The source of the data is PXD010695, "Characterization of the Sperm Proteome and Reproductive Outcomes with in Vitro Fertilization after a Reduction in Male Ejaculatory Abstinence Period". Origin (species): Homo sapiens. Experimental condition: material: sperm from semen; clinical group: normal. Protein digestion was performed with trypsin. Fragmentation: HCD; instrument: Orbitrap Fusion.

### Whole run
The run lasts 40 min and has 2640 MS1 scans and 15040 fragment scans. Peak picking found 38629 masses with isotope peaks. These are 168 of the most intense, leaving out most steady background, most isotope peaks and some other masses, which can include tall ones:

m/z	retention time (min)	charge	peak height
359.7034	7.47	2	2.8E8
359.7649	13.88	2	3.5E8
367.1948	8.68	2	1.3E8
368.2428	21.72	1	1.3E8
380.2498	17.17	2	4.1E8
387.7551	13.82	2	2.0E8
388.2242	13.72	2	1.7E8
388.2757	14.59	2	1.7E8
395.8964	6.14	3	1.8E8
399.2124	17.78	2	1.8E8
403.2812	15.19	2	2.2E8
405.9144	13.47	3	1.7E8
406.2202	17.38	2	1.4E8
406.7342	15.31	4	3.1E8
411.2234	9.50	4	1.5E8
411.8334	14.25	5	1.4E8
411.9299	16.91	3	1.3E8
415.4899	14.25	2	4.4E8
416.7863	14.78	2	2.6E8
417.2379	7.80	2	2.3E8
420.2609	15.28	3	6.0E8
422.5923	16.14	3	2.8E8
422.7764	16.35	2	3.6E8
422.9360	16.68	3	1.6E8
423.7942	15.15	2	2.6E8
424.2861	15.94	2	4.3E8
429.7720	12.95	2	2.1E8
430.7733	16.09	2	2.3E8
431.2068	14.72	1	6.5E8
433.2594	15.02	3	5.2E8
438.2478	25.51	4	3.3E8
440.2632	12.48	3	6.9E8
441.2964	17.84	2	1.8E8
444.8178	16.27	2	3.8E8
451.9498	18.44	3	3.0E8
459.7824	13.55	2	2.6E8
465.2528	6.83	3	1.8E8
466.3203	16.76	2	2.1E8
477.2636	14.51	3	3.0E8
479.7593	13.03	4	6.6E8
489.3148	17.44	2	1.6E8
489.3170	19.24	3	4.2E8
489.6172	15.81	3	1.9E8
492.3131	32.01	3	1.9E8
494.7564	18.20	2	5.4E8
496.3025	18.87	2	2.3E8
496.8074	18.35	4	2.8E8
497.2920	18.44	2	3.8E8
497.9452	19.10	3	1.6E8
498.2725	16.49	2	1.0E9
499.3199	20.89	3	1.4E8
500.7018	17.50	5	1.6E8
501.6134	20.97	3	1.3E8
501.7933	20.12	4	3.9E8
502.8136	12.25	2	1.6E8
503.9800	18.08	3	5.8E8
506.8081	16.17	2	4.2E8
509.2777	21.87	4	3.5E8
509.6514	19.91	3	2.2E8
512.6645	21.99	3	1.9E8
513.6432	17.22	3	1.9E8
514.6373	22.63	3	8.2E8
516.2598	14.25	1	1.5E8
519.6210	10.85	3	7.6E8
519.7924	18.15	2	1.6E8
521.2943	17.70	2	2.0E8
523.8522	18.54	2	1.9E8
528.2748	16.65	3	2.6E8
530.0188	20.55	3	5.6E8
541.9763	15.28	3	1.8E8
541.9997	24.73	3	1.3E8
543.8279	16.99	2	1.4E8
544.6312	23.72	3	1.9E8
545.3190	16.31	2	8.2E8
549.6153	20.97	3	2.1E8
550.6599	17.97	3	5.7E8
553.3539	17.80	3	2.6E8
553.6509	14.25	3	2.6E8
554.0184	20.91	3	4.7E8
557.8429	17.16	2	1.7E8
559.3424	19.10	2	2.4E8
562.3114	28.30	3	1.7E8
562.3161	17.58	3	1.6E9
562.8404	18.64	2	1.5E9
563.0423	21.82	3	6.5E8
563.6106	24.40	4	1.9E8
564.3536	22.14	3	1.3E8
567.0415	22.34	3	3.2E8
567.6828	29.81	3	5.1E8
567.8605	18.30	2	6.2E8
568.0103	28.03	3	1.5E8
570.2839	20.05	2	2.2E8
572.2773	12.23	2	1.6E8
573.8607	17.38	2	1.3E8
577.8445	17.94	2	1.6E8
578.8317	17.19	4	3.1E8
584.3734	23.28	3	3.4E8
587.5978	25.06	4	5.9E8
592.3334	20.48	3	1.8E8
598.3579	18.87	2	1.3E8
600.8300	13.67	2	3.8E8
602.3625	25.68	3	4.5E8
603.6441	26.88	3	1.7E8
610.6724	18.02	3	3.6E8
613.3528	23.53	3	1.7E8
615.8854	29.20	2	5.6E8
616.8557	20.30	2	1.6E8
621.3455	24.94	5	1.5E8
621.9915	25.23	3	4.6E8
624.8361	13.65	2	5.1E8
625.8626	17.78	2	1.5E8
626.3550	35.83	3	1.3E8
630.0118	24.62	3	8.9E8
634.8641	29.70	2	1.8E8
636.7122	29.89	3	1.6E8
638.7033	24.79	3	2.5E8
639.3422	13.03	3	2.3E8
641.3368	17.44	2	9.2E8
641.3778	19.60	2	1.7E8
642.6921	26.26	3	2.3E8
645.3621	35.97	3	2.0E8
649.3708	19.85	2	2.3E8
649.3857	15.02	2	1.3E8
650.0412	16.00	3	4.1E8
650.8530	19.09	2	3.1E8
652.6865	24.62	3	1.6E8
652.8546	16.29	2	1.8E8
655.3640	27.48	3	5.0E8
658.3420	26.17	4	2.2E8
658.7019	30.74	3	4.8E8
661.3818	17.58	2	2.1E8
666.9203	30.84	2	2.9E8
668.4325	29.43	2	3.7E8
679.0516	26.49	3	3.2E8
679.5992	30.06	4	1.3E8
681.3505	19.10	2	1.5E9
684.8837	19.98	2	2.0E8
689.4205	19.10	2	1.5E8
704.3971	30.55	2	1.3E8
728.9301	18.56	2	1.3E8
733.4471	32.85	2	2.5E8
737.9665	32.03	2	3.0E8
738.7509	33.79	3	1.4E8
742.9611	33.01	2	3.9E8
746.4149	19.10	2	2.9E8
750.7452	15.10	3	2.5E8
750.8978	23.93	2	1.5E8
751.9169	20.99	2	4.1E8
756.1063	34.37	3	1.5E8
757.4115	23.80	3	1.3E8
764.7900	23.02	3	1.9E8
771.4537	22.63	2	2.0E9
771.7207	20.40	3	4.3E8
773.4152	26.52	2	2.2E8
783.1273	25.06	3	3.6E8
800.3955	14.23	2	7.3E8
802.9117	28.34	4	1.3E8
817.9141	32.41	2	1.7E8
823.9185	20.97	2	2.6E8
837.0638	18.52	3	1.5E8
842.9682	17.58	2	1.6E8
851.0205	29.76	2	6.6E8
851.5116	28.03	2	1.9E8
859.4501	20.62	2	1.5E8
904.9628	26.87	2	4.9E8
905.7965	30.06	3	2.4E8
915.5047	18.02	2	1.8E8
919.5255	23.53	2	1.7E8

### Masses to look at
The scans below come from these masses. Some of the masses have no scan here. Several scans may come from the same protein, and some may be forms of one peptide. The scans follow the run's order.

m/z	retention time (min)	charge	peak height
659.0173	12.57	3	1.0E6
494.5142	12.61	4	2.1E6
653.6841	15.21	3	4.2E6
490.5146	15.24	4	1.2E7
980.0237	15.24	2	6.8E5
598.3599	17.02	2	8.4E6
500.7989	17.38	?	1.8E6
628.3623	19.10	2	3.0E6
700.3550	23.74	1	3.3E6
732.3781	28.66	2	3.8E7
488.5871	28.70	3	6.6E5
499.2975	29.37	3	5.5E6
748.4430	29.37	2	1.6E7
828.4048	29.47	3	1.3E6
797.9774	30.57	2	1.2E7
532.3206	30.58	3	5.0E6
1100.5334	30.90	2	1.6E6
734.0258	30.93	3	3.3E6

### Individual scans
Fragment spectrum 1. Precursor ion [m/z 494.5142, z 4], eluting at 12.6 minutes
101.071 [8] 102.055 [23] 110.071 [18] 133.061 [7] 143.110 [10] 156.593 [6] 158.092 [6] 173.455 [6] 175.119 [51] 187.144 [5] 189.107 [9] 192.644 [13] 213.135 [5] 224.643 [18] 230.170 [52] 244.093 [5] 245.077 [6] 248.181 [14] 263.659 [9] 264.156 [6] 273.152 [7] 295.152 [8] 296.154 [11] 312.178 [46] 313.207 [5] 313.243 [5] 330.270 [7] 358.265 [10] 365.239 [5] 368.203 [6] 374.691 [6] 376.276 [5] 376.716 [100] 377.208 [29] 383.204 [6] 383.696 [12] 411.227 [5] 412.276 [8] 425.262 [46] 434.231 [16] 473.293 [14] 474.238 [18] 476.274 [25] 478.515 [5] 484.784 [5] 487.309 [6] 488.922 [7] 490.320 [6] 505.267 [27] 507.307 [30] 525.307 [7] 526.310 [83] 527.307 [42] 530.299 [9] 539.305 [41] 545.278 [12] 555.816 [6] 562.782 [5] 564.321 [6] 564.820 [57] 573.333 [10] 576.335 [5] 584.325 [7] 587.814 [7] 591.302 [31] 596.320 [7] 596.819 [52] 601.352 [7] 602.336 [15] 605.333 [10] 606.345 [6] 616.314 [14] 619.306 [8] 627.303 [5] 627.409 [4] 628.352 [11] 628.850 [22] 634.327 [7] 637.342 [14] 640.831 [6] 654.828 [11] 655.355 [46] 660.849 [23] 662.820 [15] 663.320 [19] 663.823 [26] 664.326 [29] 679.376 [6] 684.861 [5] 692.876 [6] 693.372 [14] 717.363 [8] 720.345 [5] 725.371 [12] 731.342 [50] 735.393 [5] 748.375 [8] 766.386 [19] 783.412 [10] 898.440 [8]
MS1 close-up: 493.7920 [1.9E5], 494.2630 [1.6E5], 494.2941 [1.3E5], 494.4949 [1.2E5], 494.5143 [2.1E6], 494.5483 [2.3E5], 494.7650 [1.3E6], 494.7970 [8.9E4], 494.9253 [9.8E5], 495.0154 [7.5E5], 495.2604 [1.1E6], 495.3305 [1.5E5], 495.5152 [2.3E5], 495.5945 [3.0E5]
Peak labels: 101.071 -> immonium Q; 102.055 -> immonium E; 110.071 -> immonium H; 156.593 -> y2^2+; 158.092 -> y1-17; 175.119 -> y1; 213.135 -> y3^2+; 230.170 -> intact tag; 244.093 -> int. DQ; 245.077 -> int. DE; 263.659 -> y4^2+; 295.152 -> y2-17; 312.178 -> y2; 377.208 -> b1; 383.204 -> y6-18^2+; 383.696 -> y6-17^2+; 412.276 -> b2-64; 425.262 -> y3; 473.293 -> int. K(tmt)D; 476.274 -> b2; 478.515 -> prec-64^4+; 487.309 -> int. EK(tmt); 526.310 -> y4; 527.307 -> b3-64; 530.299 -> b5-18^2+; 539.305 -> b5^2+; 584.325 -> int. DEK(tmt)-18; 587.814 -> b6-18^2+; 591.302 -> b3; 596.819 -> b6^2+; 601.352 -> int. K(tmt)DQ; 602.336 -> int. DEK(tmt); 628.352 -> y8^2+; 637.342 -> y5-18; 655.355 -> y5; 660.849 -> b7^2+; 692.876 -> y9^2+; 717.363 -> int. DEK(tmt)D; 720.345 -> b4; 725.371 -> b8^2+; 766.386 -> y6-17; 783.412 -> y6; 898.440 -> y7
Peptide candidates:
1. (tmt)-M(ox)VDEK(tmt)DQETLHR (confidence 0.99)
Source protein: Dynein axonemal heavy chain 17 (DNAH17, Q9UFH2)

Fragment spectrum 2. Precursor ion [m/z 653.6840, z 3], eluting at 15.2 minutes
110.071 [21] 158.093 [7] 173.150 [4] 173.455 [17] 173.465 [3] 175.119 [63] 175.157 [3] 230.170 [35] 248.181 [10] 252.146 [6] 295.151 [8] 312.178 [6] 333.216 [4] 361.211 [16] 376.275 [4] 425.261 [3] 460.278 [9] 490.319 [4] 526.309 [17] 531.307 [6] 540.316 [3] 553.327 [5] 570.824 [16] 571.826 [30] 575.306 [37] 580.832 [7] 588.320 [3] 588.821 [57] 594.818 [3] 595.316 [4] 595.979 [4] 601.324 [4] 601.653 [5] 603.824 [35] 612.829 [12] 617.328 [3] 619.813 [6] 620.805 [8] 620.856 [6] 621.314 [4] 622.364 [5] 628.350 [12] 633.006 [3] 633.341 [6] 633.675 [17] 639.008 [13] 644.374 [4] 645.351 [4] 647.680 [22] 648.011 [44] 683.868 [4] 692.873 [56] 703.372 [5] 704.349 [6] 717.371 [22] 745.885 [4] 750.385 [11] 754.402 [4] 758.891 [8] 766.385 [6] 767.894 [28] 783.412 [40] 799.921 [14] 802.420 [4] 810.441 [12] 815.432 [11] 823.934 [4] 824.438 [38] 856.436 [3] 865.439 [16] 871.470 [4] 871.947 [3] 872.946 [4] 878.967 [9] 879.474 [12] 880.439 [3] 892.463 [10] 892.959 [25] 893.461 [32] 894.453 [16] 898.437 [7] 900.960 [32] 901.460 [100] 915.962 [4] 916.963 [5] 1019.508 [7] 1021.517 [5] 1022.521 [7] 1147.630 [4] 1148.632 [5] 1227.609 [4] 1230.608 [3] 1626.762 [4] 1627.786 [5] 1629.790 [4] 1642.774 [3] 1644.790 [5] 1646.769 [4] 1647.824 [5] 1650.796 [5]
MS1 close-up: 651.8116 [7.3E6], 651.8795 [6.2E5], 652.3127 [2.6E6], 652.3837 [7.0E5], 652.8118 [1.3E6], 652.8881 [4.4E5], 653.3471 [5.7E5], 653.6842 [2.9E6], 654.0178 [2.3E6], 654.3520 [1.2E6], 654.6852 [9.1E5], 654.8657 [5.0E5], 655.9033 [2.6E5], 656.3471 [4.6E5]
Against scan 1, the neutral mass is about 16.00 Da lighter. Recurring here: that scan's y1, y2, y3, y4, y6, y7, y8^2+ and y9^2+. Moved by the same mass, divided by the ion's charge: that scan's b1 to 361.211, b2 to 460.278, b3 to 575.306, b4 to 704.349, b5^2+ to 531.307.
Peak labels: 110.071 -> immonium H; 158.093 -> y1-17; 175.119 -> y1; 230.170 -> intact tag; 295.151 -> y2-17; 312.178 -> y2; 333.216 -> a1; 361.211 -> b1; 425.261 -> y3; 460.278 -> b2; 526.309 -> y4; 531.307 -> b5^2+; 575.306 -> b3; 588.821 -> b6^2+; 628.350 -> y8^2+; 647.680 -> prec-18^3+; 648.011 -> prec-17^3+; 683.868 -> y9-18^2+; 692.873 -> y9^2+; 704.349 -> b4; 717.371 -> b8^2+; 750.385 -> y10^2+; 758.891 -> b9-18^2+; 766.385 -> y6-17; 767.894 -> b9^2+; 783.412 -> y6; 799.921 -> y11^2+; 815.432 -> b10-18^2+; 824.438 -> b10^2+; 892.959 -> b11^2+; 893.461 -> b11^2+ iso1; 898.437 -> y7
Peptide candidates:
1. (tmt)-MVDEK(tmt)DQETLHR (confidence 0.99)
Source protein: Dynein axonemal heavy chain 17 (DNAH17, Q9UFH2)

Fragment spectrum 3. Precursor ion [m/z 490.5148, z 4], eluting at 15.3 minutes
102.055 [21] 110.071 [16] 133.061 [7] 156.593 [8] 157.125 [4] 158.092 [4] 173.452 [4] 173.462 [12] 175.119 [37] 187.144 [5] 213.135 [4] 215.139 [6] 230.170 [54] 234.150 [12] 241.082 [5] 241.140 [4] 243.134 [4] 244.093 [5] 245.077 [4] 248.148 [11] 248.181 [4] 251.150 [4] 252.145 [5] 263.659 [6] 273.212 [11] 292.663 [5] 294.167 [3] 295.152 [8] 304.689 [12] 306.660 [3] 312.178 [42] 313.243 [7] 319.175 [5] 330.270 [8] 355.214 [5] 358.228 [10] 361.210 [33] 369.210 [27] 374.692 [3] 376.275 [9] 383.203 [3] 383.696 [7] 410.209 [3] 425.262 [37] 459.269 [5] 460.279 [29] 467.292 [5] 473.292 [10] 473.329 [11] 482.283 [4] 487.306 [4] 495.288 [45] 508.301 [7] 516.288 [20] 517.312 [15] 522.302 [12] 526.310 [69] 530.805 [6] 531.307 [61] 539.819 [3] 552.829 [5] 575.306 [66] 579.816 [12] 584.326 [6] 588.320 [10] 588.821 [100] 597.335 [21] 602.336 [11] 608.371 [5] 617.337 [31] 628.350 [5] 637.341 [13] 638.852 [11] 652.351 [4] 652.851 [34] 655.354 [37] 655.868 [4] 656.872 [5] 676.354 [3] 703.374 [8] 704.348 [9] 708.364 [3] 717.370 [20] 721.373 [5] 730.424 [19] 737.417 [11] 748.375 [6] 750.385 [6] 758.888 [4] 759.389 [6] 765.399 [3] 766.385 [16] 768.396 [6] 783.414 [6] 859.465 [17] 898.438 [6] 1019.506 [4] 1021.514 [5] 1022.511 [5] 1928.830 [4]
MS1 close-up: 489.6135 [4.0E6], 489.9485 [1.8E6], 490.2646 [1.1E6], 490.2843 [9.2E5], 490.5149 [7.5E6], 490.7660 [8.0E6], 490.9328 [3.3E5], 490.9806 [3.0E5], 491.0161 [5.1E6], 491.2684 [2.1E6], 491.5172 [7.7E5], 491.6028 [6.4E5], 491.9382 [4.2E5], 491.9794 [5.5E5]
Same neutral mass as scan 2, at another charge and at about the same time. Recurring here: that scan's y1, y2, y3, y4, y6, y7, y8^2+ and y10^2+.
Peak labels: 102.055 -> immonium E; 110.071 -> immonium H; 156.593 -> y2^2+; 158.092 -> y1-17; 175.119 -> y1; 187.144 -> int. TL-28; 213.135 -> y3^2+; 215.139 -> int. TL; 230.170 -> intact tag; 244.093 -> int. DQ; 245.077 -> int. DE; 251.150 -> int. LH; 263.659 -> y4^2+; 294.167 -> y2-18; 295.152 -> y2-17; 312.178 -> y2; 319.175 -> y5-18^2+; 361.210 -> b1; 383.203 -> y6-18^2+; 383.696 -> y6-17^2+; 425.262 -> y3; 460.279 -> b2; 473.292 -> int. K(tmt)D; 487.306 -> int. EK(tmt); 508.301 -> y4-18; 522.302 -> b5-18^2+; 526.310 -> y4; 531.307 -> b5^2+; 575.306 -> b3; 579.816 -> b6-18^2+; 584.326 -> int. DEK(tmt)-18; 588.821 -> b6^2+; 602.336 -> int. DEK(tmt); 628.350 -> y8^2+; 637.341 -> y5-18; 652.851 -> b7^2+; 655.354 -> y5; 676.354 -> a4; 704.348 -> b4; 708.364 -> b8-18^2+; 717.370 -> b8^2+; 750.385 -> y10^2+; 758.888 -> b9-18^2+; 759.389 -> b9-18^2+ iso1; 765.399 -> y6-18; 766.385 -> y6-17; 783.414 -> y6; 898.438 -> y7
Peptide candidates:
1. (tmt)-MVDEK(tmt)DQETLHR (confidence 0.99)
Source protein: Dynein axonemal heavy chain 17 (DNAH17, Q9UFH2)
Further peaks fit a co-eluting peptide: (tmt)-QHLEITGGQVR, charge 3, m/z 489.61; its peaks: 459.269 -> y4; 495.288 -> b2; 516.288 -> y5; 608.371 -> b3; 617.337 -> y6; 730.424 -> y7; 737.417 -> b4; 859.465 -> y8

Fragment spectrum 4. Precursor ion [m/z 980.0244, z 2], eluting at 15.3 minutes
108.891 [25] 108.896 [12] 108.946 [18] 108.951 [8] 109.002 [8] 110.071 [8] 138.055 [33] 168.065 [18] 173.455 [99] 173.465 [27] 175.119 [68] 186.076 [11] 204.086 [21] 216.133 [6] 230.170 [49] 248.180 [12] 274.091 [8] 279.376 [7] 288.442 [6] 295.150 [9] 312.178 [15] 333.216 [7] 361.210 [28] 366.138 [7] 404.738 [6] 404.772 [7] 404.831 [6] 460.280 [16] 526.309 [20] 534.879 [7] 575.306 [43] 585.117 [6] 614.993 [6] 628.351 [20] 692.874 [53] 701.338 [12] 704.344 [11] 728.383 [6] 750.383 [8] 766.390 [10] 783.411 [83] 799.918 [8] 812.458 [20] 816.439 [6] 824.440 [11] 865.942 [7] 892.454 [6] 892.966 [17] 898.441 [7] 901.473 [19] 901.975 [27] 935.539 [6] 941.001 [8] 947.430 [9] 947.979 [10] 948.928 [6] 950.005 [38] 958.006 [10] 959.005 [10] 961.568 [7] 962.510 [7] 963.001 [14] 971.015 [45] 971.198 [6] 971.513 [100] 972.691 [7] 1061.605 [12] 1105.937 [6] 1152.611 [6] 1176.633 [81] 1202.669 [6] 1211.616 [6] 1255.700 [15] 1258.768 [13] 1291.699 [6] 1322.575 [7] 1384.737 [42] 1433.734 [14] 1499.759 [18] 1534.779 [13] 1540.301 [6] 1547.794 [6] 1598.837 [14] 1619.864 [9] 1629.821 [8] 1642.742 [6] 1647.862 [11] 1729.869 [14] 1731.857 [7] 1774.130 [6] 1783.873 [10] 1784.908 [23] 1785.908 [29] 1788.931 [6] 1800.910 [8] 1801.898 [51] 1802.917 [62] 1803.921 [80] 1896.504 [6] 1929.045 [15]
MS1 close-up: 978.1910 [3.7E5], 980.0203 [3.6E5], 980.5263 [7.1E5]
Same neutral mass as scan 2, in a different charge state and at about the same time. The peaks in common include that scan's y2, y4, y6, y7, y8^2+, y9^2+, y10^2+ and y11^2+.
Peak labels: 110.071 -> immonium H; 175.119 -> y1; 230.170 -> intact tag; 295.150 -> y2-17; 312.178 -> y2; 333.216 -> a1; 361.210 -> b1; 460.280 -> b2; 526.309 -> y4; 575.306 -> b3; 628.351 -> y8^2+; 692.874 -> y9^2+; 704.344 -> b4; 750.383 -> y10^2+; 766.390 -> y6-17; 783.411 -> y6; 799.918 -> y11^2+; 824.440 -> b10^2+; 892.966 -> b11^2+; 898.441 -> y7; 971.015 -> prec-18^2+; 971.513 -> prec-17^2+; 1061.605 -> b5; 1176.633 -> b6; 1255.700 -> y8; 1384.737 -> y9; 1433.734 -> b8; 1499.759 -> y10; 1534.779 -> b9; 1598.837 -> y11; 1619.864 -> a10; 1647.862 -> b10; 1784.908 -> b11; 1785.908 -> b11 iso1
Peptide candidates:
1. (tmt)-MVDEK(tmt)DQETLHR (confidence 0.99)
Source protein: Dynein axonemal heavy chain 17 (DNAH17, Q9UFH2)

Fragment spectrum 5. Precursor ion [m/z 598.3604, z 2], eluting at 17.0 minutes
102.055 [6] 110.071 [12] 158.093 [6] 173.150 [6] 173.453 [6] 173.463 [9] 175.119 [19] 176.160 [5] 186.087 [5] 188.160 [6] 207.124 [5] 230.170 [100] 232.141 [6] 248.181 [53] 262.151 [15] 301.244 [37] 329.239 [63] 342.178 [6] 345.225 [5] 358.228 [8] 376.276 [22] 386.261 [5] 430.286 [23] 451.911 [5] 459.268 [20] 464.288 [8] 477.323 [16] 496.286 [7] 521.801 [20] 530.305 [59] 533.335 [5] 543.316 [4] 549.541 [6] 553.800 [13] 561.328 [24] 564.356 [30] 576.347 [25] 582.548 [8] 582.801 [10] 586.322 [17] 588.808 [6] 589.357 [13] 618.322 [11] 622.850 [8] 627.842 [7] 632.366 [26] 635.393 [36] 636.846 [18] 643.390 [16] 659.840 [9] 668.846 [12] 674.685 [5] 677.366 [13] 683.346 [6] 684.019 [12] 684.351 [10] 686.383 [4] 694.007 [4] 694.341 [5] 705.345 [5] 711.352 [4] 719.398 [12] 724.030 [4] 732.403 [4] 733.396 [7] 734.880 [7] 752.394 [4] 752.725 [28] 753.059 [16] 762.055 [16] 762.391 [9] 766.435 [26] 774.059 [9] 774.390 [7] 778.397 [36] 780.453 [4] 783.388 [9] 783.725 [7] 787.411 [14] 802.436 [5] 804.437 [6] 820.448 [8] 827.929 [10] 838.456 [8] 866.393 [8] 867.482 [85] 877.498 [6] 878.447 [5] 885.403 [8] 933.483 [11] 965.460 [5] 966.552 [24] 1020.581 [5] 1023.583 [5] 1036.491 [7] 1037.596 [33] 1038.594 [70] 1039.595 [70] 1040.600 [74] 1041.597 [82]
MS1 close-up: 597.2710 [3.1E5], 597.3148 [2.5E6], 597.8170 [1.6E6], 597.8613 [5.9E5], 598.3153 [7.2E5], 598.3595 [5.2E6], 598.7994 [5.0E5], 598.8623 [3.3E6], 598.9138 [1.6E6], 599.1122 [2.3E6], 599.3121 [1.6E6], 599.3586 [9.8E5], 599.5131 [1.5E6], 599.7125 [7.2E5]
Peak labels: 230.170 -> intact tag; 301.244 -> a1; 329.239 -> b1; 376.276 -> y1; 430.286 -> b2; 477.323 -> y2; 533.335 -> a3; 543.316 -> b3-18; 561.328 -> b3; 564.356 -> y3; 589.357 -> prec-18^2+; 632.366 -> b4; 635.393 -> y4; 719.398 -> b5; 766.435 -> y5; 802.436 -> b6-18; 820.448 -> b6; 867.482 -> y6
Peptide candidates:
1. (tmt)-VTMASTK(tmt) (confidence 0.99)
Source protein: Dynein axonemal heavy chain 17 (DNAH17, Q9UFH2)

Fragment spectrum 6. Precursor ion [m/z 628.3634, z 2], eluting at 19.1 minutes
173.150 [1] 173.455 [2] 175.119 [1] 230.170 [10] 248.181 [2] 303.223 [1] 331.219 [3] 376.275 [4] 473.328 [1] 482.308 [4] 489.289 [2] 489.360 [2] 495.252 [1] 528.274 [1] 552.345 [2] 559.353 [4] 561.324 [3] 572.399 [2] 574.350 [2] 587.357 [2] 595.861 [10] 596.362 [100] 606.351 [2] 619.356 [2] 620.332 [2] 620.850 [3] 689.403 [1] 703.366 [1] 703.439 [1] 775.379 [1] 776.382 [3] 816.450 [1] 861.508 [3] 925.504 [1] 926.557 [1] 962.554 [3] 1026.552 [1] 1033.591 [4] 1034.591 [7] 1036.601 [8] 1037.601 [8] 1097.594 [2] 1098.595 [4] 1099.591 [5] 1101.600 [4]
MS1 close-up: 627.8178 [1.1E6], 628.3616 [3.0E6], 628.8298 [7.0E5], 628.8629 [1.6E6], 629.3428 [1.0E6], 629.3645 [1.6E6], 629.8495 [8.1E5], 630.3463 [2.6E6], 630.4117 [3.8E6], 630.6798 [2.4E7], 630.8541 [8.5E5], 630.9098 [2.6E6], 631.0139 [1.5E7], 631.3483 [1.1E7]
Peak labels: 230.170 -> intact tag; 303.223 -> a1; 331.219 -> b1; 376.275 -> y1; 489.289 -> b3; 489.360 -> y2; 572.399 -> y3-64; 596.362 -> prec-64^2+; 619.356 -> prec-18^2+; 620.332 -> b4; 703.366 -> b5-64; 703.439 -> y4-64; 816.450 -> b6-64; 861.508 -> y6-64; 925.504 -> y6
Peptide candidates:
1. (tmt)-TGTMM(ox)LK(tmt) (confidence 0.85)
Source protein: Dynein axonemal heavy chain 17 (DNAH17, Q9UFH2)

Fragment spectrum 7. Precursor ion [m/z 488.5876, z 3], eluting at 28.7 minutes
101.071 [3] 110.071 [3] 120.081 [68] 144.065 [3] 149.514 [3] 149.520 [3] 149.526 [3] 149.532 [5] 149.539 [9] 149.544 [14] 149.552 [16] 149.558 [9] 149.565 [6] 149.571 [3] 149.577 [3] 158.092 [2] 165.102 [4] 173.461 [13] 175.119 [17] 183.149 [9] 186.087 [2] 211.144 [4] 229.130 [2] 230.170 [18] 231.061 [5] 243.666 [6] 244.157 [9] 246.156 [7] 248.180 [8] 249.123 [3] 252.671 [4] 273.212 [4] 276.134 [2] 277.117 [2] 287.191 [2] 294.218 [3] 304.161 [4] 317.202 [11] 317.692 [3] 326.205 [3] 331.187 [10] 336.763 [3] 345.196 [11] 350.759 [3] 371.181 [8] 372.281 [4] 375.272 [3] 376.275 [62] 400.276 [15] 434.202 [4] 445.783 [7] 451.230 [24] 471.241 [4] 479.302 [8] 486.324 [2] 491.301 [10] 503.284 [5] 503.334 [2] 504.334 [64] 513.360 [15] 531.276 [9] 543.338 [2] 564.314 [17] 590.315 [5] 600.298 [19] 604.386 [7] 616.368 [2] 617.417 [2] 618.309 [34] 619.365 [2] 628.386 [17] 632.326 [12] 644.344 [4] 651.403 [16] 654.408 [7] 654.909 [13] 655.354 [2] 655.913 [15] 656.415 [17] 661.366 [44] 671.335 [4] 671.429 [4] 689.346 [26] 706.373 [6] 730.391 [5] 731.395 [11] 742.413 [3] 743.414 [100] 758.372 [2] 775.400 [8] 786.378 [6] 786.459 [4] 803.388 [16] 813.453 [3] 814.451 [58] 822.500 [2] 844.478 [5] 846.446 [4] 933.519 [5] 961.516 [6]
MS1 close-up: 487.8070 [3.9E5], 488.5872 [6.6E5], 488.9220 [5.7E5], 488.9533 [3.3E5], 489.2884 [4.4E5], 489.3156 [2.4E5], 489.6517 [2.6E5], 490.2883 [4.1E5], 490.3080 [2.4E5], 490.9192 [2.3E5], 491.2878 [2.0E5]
Peak labels: 120.081 -> immonium F; 158.092 -> y1-17; 175.119 -> y1; 230.170 -> intact tag; 304.161 -> y2; 317.202 -> a1; 331.187 -> y5^2+; 345.196 -> b1; 434.202 -> y3-17; 451.230 -> y3; 503.284 -> a2; 531.276 -> b2; 564.314 -> y4; 590.315 -> a3; 600.298 -> b3-18; 618.309 -> b3; 644.344 -> y5-17; 661.366 -> y5; 671.335 -> b4-18; 689.346 -> b4; 803.388 -> b5; 846.446 -> y7
Peptide candidates:
1. (tmt)-DWSANPLFER (confidence 0.99)
Source protein: Dynein axonemal heavy chain 17 (DNAH17, Q9UFH2)

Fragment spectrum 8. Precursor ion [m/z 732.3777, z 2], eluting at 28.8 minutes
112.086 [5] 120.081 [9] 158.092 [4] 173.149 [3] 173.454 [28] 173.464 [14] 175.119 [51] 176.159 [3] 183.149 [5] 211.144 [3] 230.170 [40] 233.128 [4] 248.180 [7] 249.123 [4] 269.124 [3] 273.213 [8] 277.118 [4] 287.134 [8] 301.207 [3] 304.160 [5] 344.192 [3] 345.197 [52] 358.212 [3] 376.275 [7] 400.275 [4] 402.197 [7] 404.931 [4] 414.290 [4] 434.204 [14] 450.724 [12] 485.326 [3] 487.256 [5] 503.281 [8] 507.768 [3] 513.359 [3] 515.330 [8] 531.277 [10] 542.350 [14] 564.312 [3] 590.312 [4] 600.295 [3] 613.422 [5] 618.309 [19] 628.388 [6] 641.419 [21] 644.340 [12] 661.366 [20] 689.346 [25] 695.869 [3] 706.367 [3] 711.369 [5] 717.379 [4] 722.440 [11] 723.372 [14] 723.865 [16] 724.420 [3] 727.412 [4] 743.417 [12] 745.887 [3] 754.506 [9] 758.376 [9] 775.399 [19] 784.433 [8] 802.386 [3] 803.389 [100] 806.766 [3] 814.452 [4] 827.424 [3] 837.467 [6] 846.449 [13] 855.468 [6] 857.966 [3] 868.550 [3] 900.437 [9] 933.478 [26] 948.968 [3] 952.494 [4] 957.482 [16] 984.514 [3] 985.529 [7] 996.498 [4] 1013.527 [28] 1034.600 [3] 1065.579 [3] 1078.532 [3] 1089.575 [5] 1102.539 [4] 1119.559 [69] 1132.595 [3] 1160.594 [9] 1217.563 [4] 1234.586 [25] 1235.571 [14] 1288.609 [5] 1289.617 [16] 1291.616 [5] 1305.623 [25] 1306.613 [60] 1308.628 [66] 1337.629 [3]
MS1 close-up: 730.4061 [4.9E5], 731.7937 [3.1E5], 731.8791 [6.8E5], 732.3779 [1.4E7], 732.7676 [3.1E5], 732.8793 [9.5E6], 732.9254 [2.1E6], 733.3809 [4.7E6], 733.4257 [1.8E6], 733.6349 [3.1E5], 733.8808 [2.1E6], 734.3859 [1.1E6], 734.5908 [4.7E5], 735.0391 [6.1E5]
The same neutral mass as scan 7, at another charge and at about the same time. Shared peaks include that scan's b3, b4, b5, y1, y2, y4, y5 and y7.
Peak labels: 112.086 -> immonium R-17; 120.081 -> immonium F; 158.092 -> y1-17; 175.119 -> y1; 183.149 -> int. PL-28; 211.144 -> int. PL; 230.170 -> intact tag; 249.123 -> int. FE-28; 277.118 -> int. FE; 287.134 -> y2-17; 304.160 -> y2; 345.197 -> b1; 358.212 -> int. PLF; 434.204 -> y3-17; 487.256 -> int. PLFE; 503.281 -> a2; 531.277 -> b2; 564.312 -> y4; 590.312 -> a3; 600.295 -> b3-18; 618.309 -> b3; 644.340 -> y5-17; 661.366 -> y5; 689.346 -> b4; 723.372 -> prec-18^2+; 723.865 -> prec-17^2+; 758.376 -> y6-17; 803.389 -> b5; 846.449 -> y7; 900.437 -> b6; 933.478 -> y8; 985.529 -> a7; 996.498 -> b7-17; 1013.527 -> b7; 1102.539 -> y9-17; 1119.559 -> y9; 1132.595 -> a8; 1160.594 -> b8
Peptide candidates:
1. (tmt)-DWSANPLFER (confidence 0.99)
Source protein: Dynein axonemal heavy chain 17 (DNAH17, Q9UFH2)

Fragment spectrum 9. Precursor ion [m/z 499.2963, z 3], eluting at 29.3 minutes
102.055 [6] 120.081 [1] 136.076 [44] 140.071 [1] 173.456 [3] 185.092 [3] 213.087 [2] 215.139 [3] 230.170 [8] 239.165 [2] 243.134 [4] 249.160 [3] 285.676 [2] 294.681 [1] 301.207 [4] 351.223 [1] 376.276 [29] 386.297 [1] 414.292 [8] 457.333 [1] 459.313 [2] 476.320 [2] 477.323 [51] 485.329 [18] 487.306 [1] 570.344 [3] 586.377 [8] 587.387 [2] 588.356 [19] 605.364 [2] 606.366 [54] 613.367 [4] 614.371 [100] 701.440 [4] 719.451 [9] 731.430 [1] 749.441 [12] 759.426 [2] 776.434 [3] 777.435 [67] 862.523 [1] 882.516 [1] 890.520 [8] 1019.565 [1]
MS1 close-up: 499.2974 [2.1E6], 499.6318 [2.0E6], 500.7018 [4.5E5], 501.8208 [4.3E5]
Peak labels: 102.055 -> immonium E; 136.076 -> immonium Y; 215.139 -> int. LE-28; 230.170 -> intact tag; 239.165 -> y2^2+; 243.134 -> int. LE; 294.681 -> y3-18^2+; 301.207 -> b1; 351.223 -> y4-18^2+; 376.276 -> y1; 386.297 -> a2; 414.292 -> b2; 457.333 -> a3; 459.313 -> y2-18; 477.323 -> y2; 485.329 -> b3; 586.377 -> a4; 588.356 -> y3-18; 606.366 -> y3; 614.371 -> b4; 701.440 -> y4-18; 719.451 -> y4; 749.441 -> a5; 759.426 -> b5-18; 777.435 -> b5; 862.523 -> a6; 882.516 -> y5; 890.520 -> b6; 1019.565 -> b7
Peptide candidates:
1. (tmt)-ALAEYLETK(tmt) (confidence 0.99)
Source protein: Dynein axonemal heavy chain 17 (DNAH17, Q9UFH2) (or a close relative)

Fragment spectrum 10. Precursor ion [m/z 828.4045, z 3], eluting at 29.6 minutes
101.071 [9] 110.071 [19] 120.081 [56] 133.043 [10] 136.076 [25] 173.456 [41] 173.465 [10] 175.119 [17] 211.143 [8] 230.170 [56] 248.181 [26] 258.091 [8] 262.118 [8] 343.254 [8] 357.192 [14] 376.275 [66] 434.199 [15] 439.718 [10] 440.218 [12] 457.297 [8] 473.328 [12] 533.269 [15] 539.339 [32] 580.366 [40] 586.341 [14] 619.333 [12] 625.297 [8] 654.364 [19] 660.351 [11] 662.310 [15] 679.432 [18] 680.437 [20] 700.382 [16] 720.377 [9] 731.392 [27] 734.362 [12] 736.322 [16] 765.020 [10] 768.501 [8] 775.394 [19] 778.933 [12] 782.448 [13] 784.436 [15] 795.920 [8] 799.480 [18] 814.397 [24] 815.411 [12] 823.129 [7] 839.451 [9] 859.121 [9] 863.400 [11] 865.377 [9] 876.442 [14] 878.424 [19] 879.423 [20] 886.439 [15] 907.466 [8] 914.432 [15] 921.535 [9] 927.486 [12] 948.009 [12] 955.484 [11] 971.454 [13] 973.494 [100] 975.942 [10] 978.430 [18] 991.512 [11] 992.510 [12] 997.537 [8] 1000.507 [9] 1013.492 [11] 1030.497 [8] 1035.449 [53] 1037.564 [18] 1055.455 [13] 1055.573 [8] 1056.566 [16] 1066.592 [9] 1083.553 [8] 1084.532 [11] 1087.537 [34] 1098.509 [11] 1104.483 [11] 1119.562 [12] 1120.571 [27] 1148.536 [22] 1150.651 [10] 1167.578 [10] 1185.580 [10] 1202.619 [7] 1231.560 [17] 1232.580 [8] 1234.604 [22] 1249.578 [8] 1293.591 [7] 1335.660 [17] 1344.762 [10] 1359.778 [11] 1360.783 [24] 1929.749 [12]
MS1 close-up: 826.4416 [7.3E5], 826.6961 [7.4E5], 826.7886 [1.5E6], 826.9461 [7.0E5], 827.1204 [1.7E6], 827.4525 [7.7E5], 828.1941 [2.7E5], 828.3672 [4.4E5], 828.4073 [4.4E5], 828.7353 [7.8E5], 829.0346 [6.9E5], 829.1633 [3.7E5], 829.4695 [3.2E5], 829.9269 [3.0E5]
Peak labels: 120.081 -> immonium F; 175.119 -> y1; 230.170 -> intact tag; 434.199 -> y4; 533.269 -> y5; 619.333 -> b3; 662.310 -> y6; 734.362 -> b4; 775.394 -> y7; 863.400 -> b5; 876.442 -> y8; 914.432 -> b6-64; 955.484 -> y9-18; 971.454 -> b7-64; 973.494 -> y9; 978.430 -> b6; 1035.449 -> b7; 1084.532 -> b8-64; 1087.537 -> y10; 1148.536 -> b8; 1185.580 -> b9-64; 1234.604 -> y11; 1249.578 -> b9; 1335.660 -> y12
Peptide candidates:
1. (tmt)-M(ox)ELDEDGLTFNPTLEVGSDR (confidence 0.90)
Source protein: Dynein axonemal heavy chain 17 (DNAH17, Q9UFH2)

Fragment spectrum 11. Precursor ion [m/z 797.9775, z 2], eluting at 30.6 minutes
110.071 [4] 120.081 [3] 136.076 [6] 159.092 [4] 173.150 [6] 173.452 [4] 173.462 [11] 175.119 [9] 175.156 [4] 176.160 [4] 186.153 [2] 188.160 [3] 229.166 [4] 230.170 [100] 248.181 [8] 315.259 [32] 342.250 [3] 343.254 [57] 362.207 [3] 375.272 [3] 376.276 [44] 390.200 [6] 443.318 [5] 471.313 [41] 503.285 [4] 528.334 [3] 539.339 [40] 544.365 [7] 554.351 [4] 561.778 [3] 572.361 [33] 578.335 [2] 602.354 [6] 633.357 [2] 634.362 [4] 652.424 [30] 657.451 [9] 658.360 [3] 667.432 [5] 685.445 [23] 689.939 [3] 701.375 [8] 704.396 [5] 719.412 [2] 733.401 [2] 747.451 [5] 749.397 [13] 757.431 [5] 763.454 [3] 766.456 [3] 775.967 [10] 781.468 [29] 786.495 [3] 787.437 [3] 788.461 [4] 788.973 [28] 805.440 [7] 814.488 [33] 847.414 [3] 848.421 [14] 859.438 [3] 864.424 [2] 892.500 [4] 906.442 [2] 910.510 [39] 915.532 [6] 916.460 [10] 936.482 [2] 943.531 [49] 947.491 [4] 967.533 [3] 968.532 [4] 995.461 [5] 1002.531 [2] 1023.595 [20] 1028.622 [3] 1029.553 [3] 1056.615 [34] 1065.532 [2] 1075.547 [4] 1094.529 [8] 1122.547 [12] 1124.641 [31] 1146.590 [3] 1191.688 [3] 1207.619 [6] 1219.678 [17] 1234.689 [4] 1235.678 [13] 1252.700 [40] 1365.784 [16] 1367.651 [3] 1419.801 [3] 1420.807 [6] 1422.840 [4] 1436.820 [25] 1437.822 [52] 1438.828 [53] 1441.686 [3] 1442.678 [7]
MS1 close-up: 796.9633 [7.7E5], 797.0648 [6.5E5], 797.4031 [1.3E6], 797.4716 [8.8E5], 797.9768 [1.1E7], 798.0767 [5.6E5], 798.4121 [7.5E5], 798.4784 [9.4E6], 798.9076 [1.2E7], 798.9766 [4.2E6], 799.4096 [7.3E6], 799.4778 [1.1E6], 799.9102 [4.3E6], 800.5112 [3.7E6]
Peak labels: 136.076 -> immonium Y; 230.170 -> intact tag; 315.259 -> a1; 343.254 -> b1; 376.276 -> y1; 443.318 -> a2; 471.313 -> b2; 539.339 -> y2; 544.365 -> a3; 554.351 -> b3-18; 572.361 -> b3; 652.424 -> y3; 657.451 -> a4; 667.432 -> b4-18; 685.445 -> b4; 763.454 -> y4-18; 781.468 -> y4; 786.495 -> a5; 788.973 -> prec-18^2+; 814.488 -> b5; 892.500 -> y5-18; 910.510 -> y5; 915.532 -> a6; 943.531 -> b6; 1023.595 -> y6; 1028.622 -> a7; 1056.615 -> b7; 1124.641 -> y7; 1191.688 -> a8; 1219.678 -> b8; 1234.689 -> y8-18; 1235.678 -> y8-17; 1252.700 -> y8
Peptide candidates:
1. (tmt)-IQTIEELYK(tmt) (confidence 0.99)
Source protein: Dynein axonemal heavy chain 17 (DNAH17, Q9UFH2)
Further peaks fit a co-eluting peptide: (tmt)-C(cam)LVMDVQAFER, charge 2, m/z 798.91; its peaks: 175.119 -> y1; 503.285 -> b2; 602.354 -> b3; 749.397 -> y6; 848.421 -> b5; 864.424 -> y7; 947.491 -> b6; 995.461 -> y8; 1075.547 -> b7; 1094.529 -> y9; 1146.590 -> b8; 1207.619 -> y10

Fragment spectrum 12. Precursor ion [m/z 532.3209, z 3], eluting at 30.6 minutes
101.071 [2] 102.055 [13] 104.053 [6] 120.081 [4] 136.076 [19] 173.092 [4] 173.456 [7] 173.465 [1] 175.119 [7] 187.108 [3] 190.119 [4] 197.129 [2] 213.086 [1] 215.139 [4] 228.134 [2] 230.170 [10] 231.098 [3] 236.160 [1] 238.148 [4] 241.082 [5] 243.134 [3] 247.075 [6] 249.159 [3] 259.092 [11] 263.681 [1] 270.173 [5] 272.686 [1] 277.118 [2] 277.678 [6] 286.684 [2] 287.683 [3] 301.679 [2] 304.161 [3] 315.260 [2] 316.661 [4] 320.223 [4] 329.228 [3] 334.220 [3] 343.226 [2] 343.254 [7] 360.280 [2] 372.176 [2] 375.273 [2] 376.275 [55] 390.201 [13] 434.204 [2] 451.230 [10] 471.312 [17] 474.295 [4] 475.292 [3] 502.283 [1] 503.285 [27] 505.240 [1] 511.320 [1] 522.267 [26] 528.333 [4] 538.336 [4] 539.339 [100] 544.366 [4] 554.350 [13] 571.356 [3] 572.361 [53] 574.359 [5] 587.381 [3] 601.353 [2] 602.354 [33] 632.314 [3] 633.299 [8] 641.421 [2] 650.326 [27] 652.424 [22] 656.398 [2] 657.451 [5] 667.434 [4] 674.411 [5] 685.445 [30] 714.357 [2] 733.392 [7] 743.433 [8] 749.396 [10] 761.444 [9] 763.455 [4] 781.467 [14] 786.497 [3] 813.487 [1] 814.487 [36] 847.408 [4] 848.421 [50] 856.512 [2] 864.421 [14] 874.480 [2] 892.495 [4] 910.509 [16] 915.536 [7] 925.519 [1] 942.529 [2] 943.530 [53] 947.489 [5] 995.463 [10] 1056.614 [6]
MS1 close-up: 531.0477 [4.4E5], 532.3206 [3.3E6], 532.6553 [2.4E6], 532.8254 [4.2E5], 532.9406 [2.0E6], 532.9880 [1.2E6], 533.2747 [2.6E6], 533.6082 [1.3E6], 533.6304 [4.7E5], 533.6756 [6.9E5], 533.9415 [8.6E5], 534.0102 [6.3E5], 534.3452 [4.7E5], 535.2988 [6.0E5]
The same neutral mass as scan 11, in a different charge state and at about the same time. Recurring here: scan 11's b5, b6, b7, y1, y2, y3, y4 and y5.
Peak labels: 101.071 -> immonium Q; 102.055 -> immonium E; 136.076 -> immonium Y; 197.129 -> int. TI-18; 215.139 -> int. TI; 230.170 -> intact tag; 231.098 -> int. EE-28; 241.082 -> int. EE-18; 243.134 -> int. IE; 259.092 -> int. EE; 270.173 -> y2^2+; 315.260 -> a1; 343.254 -> b1; 372.176 -> int. IEE; 376.275 -> y1; 471.312 -> b2; 539.339 -> y2; 544.366 -> a3; 554.350 -> b3-18; 572.361 -> b3; 652.424 -> y3; 657.451 -> a4; 667.434 -> b4-18; 685.445 -> b4; 763.455 -> y4-18; 781.467 -> y4; 786.497 -> a5; 814.487 -> b5; 892.495 -> y5-18; 910.509 -> y5; 915.536 -> a6; 925.519 -> b6-18; 943.530 -> b6; 1056.614 -> b7
Peptide candidates:
1. (tmt)-IQTIEELYK(tmt) (confidence 0.99)
Source protein: Dynein axonemal heavy chain 17 (DNAH17, Q9UFH2)
Further peaks fit a co-eluting peptide: (tmt)-C(cam)LVMDVQAFER, charge 3, m/z 532.94; its peaks: 175.119 -> y1; 304.161 -> y2; 451.230 -> y3; 503.285 -> b2; 522.267 -> y4; 602.354 -> b3; 650.326 -> y5; 733.392 -> b4; 749.396 -> y6; 848.421 -> b5; 864.421 -> y7; 947.489 -> b6; 995.463 -> y8

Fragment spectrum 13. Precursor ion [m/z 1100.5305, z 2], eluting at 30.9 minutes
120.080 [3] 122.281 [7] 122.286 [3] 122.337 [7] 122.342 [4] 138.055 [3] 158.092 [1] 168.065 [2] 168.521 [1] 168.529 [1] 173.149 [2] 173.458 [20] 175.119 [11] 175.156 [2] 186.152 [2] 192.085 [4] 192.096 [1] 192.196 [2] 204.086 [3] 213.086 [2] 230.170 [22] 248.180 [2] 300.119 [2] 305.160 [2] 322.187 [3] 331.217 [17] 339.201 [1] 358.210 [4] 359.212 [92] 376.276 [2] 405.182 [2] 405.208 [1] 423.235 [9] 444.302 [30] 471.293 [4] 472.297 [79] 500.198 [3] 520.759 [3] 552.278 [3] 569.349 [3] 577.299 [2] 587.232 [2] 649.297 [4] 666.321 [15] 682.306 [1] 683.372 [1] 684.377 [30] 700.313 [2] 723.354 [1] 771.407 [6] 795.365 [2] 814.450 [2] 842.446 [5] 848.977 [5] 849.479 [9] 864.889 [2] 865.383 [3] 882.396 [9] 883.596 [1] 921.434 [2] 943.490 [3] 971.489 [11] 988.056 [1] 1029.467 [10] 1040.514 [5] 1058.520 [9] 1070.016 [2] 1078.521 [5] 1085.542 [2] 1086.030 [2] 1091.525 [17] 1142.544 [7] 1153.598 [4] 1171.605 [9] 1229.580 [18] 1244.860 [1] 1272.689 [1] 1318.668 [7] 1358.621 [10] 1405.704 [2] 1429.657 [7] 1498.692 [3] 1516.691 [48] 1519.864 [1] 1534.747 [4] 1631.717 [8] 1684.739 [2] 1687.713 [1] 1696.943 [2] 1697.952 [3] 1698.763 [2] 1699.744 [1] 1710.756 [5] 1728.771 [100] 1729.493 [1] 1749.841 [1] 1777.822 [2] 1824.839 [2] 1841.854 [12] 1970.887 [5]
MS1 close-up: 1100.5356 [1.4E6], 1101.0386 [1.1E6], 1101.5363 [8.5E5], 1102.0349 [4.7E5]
Peak labels: 120.080 -> immonium F; 158.092 -> y1-17; 175.119 -> y1; 213.086 -> int. PD; 230.170 -> intact tag; 300.119 -> int. PDS; 305.160 -> y2-17; 322.187 -> y2; 331.217 -> a1; 359.212 -> b1; 423.235 -> y3; 444.302 -> a2; 472.297 -> b2; 500.198 -> int. PDSAE; 552.278 -> y4; 569.349 -> b3; 587.232 -> int. PDSAES; 649.297 -> y5-17; 666.321 -> y5; 684.377 -> b4; 771.407 -> b5; 795.365 -> y6; 814.450 -> a6; 842.446 -> b6; 864.889 -> y15^2+; 865.383 -> y15^2+ iso1; 882.396 -> y7; 921.434 -> y16^2+; 943.490 -> a7; 971.489 -> b7; 1029.467 -> y8; 1040.514 -> b8-18; 1058.520 -> b8; 1091.525 -> prec-18^2+; 1142.544 -> y9; 1153.598 -> b9-18; 1171.605 -> b9; 1229.580 -> y10; 1318.668 -> b10; 1358.621 -> y11; 1405.704 -> b11; 1429.657 -> y12; 1498.692 -> y13-18; 1516.691 -> y13; 1534.747 -> b12; 1631.717 -> y14; 1710.756 -> y15-18; 1728.771 -> y15; 1749.841 -> a14; 1777.822 -> b14; 1824.839 -> y16-17; 1841.854 -> y16
Peptide candidates:
1. (tmt)-EIPDSAESLFSENETFR (confidence 0.99)
Source protein: Dynein axonemal heavy chain 17 (DNAH17, Q9UFH2)

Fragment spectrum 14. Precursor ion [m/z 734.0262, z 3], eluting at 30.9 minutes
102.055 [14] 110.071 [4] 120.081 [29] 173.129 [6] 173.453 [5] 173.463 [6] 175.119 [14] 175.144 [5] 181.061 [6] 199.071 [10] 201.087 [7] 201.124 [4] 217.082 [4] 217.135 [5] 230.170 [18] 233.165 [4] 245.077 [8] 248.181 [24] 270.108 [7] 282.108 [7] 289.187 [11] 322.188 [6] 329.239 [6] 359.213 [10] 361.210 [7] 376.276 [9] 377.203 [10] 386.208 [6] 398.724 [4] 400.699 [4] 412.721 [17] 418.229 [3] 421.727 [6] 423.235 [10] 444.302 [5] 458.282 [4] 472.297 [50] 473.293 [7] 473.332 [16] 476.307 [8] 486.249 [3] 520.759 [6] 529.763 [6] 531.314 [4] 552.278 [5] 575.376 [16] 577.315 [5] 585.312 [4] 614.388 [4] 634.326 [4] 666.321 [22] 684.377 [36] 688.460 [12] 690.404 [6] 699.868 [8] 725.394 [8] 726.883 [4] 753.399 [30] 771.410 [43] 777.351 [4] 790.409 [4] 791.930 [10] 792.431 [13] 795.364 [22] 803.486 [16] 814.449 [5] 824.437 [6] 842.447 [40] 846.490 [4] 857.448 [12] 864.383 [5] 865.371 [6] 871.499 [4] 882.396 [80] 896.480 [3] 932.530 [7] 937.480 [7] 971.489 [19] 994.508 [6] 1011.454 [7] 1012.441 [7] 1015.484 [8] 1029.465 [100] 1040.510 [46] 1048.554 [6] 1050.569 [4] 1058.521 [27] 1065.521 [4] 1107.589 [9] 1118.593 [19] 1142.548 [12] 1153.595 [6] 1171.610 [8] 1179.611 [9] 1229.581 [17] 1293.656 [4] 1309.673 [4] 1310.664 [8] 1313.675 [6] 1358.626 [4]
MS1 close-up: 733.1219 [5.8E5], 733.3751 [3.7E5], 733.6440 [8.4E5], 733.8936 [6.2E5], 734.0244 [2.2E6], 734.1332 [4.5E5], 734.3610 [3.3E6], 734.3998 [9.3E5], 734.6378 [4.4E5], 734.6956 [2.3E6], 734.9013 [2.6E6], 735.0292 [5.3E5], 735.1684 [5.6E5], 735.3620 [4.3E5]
Same neutral mass as scan 13, at another charge and at about the same time. The peaks in common include that scan's y4, y5, y6, y7, y8, y9, y10 and y11.
Peak labels: 102.055 -> immonium E; 120.081 -> immonium F; 173.129 -> int. SL-28; 175.119 -> y1; 199.071 -> int. ES-18; 201.087 -> int. AE; 201.124 -> int. SL; 217.082 -> int. ES; 230.170 -> intact tag; 322.188 -> y2; 359.213 -> b1; 423.235 -> y3; 444.302 -> a2; 472.297 -> b2; 552.278 -> y4; 666.321 -> y5; 684.377 -> b4; 753.399 -> b5-18; 771.410 -> b5; 777.351 -> y6-18; 795.364 -> y6; 814.449 -> a6; 824.437 -> b6-18; 842.447 -> b6; 864.383 -> y7-18; 865.371 -> y7-17; 882.396 -> y7; 971.489 -> b7; 1011.454 -> y8-18; 1012.441 -> y8-17; 1029.465 -> y8; 1040.510 -> b8-18; 1058.521 -> b8; 1142.548 -> y9; 1153.595 -> b9-18; 1171.610 -> b9; 1229.581 -> y10; 1358.626 -> y11
Peptide candidates:
1. (tmt)-EIPDSAESLFSENETFR (confidence 0.99)
Source protein: Dynein axonemal heavy chain 17 (DNAH17, Q9UFH2)

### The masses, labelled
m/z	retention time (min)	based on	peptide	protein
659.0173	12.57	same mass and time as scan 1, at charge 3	(tmt)-M(ox)VDEK(tmt)DQETLHR	DNAH17
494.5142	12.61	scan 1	(tmt)-M(ox)VDEK(tmt)DQETLHR	DNAH17
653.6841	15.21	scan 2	(tmt)-MVDEK(tmt)DQETLHR	DNAH17
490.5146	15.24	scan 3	(tmt)-MVDEK(tmt)DQETLHR	DNAH17
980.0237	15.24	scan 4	(tmt)-MVDEK(tmt)DQETLHR	DNAH17
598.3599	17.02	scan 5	(tmt)-VTMASTK(tmt)	DNAH17
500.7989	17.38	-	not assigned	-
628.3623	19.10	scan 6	(tmt)-TGTMM(ox)LK(tmt)	DNAH17
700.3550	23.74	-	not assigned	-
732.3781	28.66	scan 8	(tmt)-DWSANPLFER	DNAH17
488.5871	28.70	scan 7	(tmt)-DWSANPLFER	DNAH17
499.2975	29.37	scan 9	(tmt)-ALAEYLETK(tmt)	DNAH17 (or a close relative)
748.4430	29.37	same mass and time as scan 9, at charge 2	(tmt)-ALAEYLETK(tmt)	DNAH17 (or a close relative)
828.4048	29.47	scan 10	(tmt)-M(ox)ELDEDGLTFNPTLEVGSDR	DNAH17
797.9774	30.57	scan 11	(tmt)-IQTIEELYK(tmt)	DNAH17
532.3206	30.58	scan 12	(tmt)-IQTIEELYK(tmt)	DNAH17
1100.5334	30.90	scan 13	(tmt)-EIPDSAESLFSENETFR	DNAH17
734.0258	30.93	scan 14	(tmt)-EIPDSAESLFSENETFR	DNAH17

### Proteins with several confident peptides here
- Scans 1, 2, 3, 4, 5, 6, 7, 8, 9, 10, 11, 12, 13 and 14: 8 peptides of Dynein axonemal heavy chain 17 (DNAH17, Q9UFH2). These scans cover residues 424-432, 695-711, 798-807, 903-922, 1434-1440, 1566-1574 and 2696-2714 of its 4462 residues. 1 of the peptides could also come from a close relative.